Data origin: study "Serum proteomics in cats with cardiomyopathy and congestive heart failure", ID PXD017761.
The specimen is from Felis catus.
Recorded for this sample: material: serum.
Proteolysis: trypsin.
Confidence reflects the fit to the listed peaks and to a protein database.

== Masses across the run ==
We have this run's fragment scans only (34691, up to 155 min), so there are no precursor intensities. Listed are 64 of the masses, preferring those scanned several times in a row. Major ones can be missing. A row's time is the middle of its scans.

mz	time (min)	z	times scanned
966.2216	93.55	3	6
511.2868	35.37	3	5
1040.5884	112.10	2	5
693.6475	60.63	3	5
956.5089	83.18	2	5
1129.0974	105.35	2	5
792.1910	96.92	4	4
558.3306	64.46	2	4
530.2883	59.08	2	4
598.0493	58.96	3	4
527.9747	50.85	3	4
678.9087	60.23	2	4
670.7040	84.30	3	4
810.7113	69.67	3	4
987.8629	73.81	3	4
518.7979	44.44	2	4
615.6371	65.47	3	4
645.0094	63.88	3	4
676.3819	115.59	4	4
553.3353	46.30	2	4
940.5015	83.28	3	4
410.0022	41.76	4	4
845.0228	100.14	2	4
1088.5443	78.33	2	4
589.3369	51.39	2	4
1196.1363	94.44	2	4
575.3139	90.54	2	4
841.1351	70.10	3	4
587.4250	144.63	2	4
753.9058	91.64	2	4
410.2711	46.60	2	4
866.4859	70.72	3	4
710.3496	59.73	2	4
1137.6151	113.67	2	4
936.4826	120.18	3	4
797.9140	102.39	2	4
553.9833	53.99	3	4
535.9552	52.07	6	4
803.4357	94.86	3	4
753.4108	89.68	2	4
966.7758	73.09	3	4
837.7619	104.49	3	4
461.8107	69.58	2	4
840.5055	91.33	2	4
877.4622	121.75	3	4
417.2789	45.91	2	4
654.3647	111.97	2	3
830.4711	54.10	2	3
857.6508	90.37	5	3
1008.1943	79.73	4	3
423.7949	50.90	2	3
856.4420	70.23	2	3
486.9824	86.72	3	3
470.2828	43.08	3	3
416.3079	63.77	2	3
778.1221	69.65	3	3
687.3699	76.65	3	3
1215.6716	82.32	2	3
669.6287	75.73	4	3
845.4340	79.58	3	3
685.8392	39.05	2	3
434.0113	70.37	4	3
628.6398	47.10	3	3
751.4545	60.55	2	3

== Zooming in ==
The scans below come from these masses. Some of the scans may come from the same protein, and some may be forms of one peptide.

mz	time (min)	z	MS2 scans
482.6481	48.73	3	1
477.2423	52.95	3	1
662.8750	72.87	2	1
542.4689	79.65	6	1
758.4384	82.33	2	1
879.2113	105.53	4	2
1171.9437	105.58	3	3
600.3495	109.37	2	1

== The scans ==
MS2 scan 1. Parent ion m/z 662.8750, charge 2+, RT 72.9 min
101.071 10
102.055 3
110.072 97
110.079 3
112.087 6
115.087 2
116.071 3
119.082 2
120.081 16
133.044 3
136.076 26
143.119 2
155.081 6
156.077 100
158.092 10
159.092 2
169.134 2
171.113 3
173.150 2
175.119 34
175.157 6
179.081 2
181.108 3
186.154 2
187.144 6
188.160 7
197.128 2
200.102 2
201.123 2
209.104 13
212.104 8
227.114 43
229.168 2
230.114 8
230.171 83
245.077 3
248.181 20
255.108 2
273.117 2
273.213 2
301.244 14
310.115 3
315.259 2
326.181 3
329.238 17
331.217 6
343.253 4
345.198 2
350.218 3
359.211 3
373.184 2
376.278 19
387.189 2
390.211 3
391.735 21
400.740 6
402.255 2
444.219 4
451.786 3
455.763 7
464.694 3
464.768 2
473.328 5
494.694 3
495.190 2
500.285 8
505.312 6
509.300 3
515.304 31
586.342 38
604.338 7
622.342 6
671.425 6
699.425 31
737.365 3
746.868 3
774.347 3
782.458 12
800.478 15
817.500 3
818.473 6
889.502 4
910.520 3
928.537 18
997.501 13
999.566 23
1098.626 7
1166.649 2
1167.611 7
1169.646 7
Best match: (tmt)-VADALTQAVAH (confidence 99%)
Identified fragments:
156.08  y1
110.07  imm. H
230.17  intact tag
227.11  y2
586.34  b4
515.30  b3
699.43  b5
999.57  b8
928.54  b7
329.24  b1
800.48  b6
301.24  a1
209.10  y2-H2O
782.46  b6-H2O
101.07  imm. Q
230.11  TQ internal
212.10  TQ-H2O internal
1098.63  b9
326.18  y3
171.11  AV internal
910.52  b7-H2O
200.10  QA internal
143.12  AV-CO internal

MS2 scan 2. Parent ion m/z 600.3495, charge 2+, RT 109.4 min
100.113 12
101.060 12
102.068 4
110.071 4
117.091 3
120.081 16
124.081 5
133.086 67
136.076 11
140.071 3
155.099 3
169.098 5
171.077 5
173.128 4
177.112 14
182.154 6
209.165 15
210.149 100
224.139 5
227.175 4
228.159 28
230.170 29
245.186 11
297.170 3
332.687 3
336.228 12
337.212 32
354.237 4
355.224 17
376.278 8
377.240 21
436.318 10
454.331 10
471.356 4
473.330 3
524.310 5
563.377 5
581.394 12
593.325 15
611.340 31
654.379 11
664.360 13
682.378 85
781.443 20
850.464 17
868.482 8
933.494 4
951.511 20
Best match: (tmt)-FFSAVSTVL (confidence 99%)
Identified fragments:
682.38  b4
611.34  b3
230.17  intact tag
377.24  b1
781.44  b5
951.51  b7-H2O
850.46  b6-H2O
120.08  imm. F
593.33  b3-H2O
664.36  b4-H2O
654.38  a4
868.48  b6
524.31  b2

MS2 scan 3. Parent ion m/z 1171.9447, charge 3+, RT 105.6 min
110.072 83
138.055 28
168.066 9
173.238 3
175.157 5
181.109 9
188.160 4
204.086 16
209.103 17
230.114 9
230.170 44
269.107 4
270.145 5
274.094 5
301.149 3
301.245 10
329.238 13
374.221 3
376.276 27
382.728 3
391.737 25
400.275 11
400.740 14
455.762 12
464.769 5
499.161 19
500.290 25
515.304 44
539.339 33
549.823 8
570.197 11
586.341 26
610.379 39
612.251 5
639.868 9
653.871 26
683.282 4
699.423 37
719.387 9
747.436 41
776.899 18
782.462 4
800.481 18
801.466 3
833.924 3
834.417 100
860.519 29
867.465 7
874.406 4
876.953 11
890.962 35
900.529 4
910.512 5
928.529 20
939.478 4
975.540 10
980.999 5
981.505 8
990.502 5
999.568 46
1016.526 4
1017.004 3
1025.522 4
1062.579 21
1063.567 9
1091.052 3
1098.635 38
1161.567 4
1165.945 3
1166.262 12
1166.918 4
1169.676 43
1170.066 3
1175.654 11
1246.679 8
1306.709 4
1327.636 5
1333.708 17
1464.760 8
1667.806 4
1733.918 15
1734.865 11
Compared with scan 1, the neutral mass is about 2189.08 Da heavier. Recurring here: that scan's b1, b3, b4, b5, b6, b7, b8 and b9.
Best match: (tmt)-VADALTQAVAHMDDLPTAMSALSDLHAYK(tmt) (confidence 99%)
Identified fragments:
834.42  b14++
110.07  imm. H
999.57  b8
515.30  b3
230.17  intact tag
1169.68  b10
747.44  y4
610.38  y3
1098.64  b9
699.42  b5
890.96  b15++
539.34  y2
860.52  y5
376.28  y1
653.87  b11++
586.34  b4
1062.58  y7
928.53  b7
499.16  HMDD internal
800.48  b6
776.90  b13++
209.10  AH internal
1333.71  y10
1733.92  y14
329.24  b1
1166.26  precursor-NH3+++
1175.65  y8
400.28  b2
301.25  a1
975.54  y6
719.39  b12++
230.11  TQ internal
181.11  AH-CO internal
1464.76  y11
1246.68  y9
981.51  y16++
867.47  y14++
270.15  PTA internal
910.51  b7-H2O
981.00  b17-H2O++
1327.64  b24++
1025.52  b18++
269.11  HM internal
1161.57  b21-NH3++
1016.53  b18-H2O++
900.53  a7
1306.71  b11
782.46  b6-H2O
939.48  b16++
1667.81  b14
374.22  y4++
1091.05  b19++
1170.07  b21++
1165.95  precursor-H2O+++
1017.00  b18-NH3++
301.15  TQA internal

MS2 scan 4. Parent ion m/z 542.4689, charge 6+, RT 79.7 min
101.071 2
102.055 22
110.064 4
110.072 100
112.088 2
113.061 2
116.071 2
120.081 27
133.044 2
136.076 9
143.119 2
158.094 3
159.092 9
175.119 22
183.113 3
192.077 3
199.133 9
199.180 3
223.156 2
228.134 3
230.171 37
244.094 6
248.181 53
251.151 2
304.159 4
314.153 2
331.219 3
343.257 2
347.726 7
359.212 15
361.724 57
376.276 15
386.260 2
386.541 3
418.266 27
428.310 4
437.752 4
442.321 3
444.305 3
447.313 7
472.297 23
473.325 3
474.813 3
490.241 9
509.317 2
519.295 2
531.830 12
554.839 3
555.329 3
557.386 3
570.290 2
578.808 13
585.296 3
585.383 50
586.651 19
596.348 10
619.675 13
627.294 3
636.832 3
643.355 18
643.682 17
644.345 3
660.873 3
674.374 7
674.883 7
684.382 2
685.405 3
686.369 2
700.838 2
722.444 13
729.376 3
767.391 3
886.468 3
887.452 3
Best match: no peptide assigned

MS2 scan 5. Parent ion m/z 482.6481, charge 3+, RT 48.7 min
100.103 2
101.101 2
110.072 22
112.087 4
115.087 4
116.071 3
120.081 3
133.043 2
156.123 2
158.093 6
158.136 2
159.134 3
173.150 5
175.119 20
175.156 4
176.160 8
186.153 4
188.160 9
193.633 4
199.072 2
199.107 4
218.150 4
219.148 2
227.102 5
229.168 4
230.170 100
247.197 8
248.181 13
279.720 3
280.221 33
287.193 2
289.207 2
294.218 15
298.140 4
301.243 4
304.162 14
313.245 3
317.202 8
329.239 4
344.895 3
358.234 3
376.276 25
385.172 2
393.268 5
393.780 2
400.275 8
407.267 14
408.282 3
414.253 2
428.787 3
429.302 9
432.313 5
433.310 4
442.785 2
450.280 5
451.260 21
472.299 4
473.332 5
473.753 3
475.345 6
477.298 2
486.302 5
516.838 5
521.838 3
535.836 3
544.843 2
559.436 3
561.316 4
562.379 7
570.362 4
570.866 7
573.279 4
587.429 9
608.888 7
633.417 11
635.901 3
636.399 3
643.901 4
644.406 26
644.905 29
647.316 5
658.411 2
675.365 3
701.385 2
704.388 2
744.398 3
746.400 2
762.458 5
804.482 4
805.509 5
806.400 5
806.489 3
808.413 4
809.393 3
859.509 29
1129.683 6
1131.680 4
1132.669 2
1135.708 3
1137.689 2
Best match: (tmt)-K(tmt)PEASVK(tmt) (confidence 99%)
Identified fragments:
230.17  intact tag
859.51  y6
376.28  y1
294.22  b1++
407.27  b3++
633.42  y4
587.43  b1
562.38  y3
475.35  y2
486.30  b5++
762.46  y5
559.44  a1
535.84  b6++
442.79  b4++
477.30  b5-H2O++

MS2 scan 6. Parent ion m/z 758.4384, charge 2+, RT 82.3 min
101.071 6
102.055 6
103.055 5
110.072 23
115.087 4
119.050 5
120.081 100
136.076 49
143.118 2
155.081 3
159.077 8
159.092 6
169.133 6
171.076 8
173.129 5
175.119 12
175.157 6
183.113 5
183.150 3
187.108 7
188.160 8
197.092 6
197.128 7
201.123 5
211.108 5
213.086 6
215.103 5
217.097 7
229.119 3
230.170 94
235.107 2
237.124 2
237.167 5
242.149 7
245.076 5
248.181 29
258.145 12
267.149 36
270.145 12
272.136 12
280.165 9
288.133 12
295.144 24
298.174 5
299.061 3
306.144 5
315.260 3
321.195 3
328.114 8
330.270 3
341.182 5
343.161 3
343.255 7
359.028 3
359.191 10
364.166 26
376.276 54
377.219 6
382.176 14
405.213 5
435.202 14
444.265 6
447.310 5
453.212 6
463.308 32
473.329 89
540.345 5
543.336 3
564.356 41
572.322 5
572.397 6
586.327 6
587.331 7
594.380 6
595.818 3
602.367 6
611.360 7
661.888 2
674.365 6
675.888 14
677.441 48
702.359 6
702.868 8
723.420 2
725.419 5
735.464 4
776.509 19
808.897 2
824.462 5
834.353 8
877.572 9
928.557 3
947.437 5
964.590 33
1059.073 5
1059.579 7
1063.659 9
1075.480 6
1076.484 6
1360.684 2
Best match: FFSAVSTVLTSK(tmt) (confidence 99%)
Identified fragments:
120.08  imm. F
230.17  intact tag
376.28  y1
677.44  y4
564.36  y3
267.15  a2
964.59  y7
463.31  y2
364.17  b3-H2O
295.14  b2
776.51  y5
435.20  b4-H2O
382.18  b3
258.15  SAV internal
288.13  FSA-H2O internal
359.19  AVST internal
1063.66  y8
159.08  SA internal
187.11  VS internal
217.10  FS-H2O internal
602.37  y10-H2O++
453.21  b4
405.21  FSAV internal
306.14  FSA internal
183.11  TV-H2O internal
201.12  TV internal
173.13  TV-CO internal
235.11  FS internal

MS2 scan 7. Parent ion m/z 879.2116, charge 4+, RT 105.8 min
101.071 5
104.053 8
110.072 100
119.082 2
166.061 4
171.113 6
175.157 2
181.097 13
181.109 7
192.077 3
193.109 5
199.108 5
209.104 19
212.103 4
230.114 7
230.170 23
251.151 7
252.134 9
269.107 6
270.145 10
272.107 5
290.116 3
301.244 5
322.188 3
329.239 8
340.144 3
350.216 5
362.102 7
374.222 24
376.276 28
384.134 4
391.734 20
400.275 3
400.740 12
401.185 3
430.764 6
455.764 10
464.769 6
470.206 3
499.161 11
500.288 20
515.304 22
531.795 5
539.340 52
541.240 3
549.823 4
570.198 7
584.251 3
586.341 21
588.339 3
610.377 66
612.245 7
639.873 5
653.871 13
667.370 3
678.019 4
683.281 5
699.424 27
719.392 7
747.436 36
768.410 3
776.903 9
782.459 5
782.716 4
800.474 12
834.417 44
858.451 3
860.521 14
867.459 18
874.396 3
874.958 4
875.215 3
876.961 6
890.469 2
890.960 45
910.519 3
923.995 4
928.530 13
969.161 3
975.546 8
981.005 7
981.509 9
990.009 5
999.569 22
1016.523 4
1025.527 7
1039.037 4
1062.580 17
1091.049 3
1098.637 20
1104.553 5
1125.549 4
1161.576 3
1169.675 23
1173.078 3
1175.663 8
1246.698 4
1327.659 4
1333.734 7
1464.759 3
The same neutral mass as scan 3, in a different charge state and at about the same time. The peaks in common include that scan's y5, y6, y7, y8, y9, y10, y14++ and y16++.
Best match: (tmt)-VADALTQAVAHMDDLPTAMSALSDLHAYK(tmt) (confidence 99%)
Identified fragments:
110.07  imm. H
610.38  y3
539.34  y2
890.96  b15++
834.42  b14++
747.44  y4
376.28  y1
699.42  b5
374.22  y4++
1169.68  b10
230.17  intact tag
999.57  b8
515.30  b3
586.34  b4
1098.64  b9
209.10  AH internal
867.46  y14++
1062.58  y7
860.52  y5
653.87  b11++
181.10  PT-H2O internal
928.53  b7
800.47  b6
499.16  HMDD internal
270.15  PTA internal
981.51  y16++
776.90  b13++
252.13  PTA-H2O internal
975.55  y6
104.05  imm. M
329.24  b1
1175.66  y8
230.11  TQ internal
981.01  b17-H2O++
1333.73  y10
1025.53  b18++
719.39  b12++
251.15  LH internal
181.11  AH-CO internal
362.10  MDD internal
430.76  y5++
269.11  HM internal
171.11  AV internal
199.11  PT internal
531.80  y7++
1104.55  y18++
782.46  b6-H2O
301.24  a1
101.07  imm. Q
272.11  AMS-H2O internal
990.01  b17++
1246.70  y9
1016.52  b18-H2O++
212.10  TQ-H2O internal
924.00  y15++
1039.04  y17++
1327.66  b24++
874.96  precursor-NH3++++
384.13  HMD internal
1173.08  y19++
340.14  AHM internal
910.52  b7-H2O
1091.05  b19++
667.37  y10++
875.22  precursor-NH3++++ iso1
322.19  LHA internal
588.34  y8++
1161.58  b21-NH3++
401.19  PTAM internal
400.28  b2
768.41  y12++
290.12  AMS internal
858.45  y14-H2O++

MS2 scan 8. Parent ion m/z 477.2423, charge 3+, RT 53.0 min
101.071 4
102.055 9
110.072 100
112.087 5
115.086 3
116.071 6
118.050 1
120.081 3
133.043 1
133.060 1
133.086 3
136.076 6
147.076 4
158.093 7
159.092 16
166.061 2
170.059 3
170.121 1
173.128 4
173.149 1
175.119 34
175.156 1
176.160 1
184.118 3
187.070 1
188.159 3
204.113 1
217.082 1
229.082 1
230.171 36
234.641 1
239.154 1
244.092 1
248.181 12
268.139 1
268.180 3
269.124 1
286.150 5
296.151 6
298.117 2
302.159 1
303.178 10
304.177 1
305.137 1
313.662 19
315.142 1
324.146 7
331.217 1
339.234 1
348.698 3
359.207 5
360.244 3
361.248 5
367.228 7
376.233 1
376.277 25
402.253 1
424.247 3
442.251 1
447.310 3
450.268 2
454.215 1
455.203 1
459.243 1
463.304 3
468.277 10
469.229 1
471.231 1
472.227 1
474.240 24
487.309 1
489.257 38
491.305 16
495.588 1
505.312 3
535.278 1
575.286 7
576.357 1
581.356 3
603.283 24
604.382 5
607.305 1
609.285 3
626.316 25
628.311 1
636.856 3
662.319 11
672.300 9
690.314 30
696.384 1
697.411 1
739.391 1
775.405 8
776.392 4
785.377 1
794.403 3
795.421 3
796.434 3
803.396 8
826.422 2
Best match: (tmt)-EDESIHWQR picked at isotope +1 (confidence 90%)
Identified fragments:
110.07  imm. H
489.26  y3
230.17  intact tag
175.12  y1
690.31  b4
626.32  y4
603.28  b3
474.24  b2
313.66  y4++
159.09  imm. W
662.32  a4
303.18  y2
672.30  b4-H2O
102.06  imm. E
775.41  a5
803.40  b5
324.15  HW internal
575.29  a3
158.09  y1-NH3
296.15  HW-CO internal
286.15  y2-NH3
112.09  imm. R-NH3
101.07  imm. Q
609.29  y4-NH3
472.23  y3-NH3
471.23  precursor-NH3+++
217.08  ES internal
331.22  a1

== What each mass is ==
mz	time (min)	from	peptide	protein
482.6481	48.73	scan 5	(tmt)-K(tmt)PEASVK(tmt)	a variant or close relative of Ig-like domain-containing protein (A0ABI7X0T6)
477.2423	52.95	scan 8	(tmt)-EDESIHWQR picked at isotope +1	PZP
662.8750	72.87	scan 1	(tmt)-VADALTQAVAH	HBA (or a close relative)
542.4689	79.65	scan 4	not assigned	-
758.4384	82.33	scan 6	FFSAVSTVLTSK(tmt)	HBA (or a close relative)
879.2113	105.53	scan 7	(tmt)-VADALTQAVAHMDDLPTAMSALSDLHAYK(tmt)	HBA (or a close relative)
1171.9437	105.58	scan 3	(tmt)-VADALTQAVAHMDDLPTAMSALSDLHAYK(tmt)	HBA (or a close relative)
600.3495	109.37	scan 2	(tmt)-FFSAVSTVL	HBA (or a close relative)

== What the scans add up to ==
- Scans 1, 2, 3, 6 and 7: 4 peptides of Hemoglobin subunit alpha (HBA, P07405). These scans cover residues 62-90 and 128-139 of its 141 residues.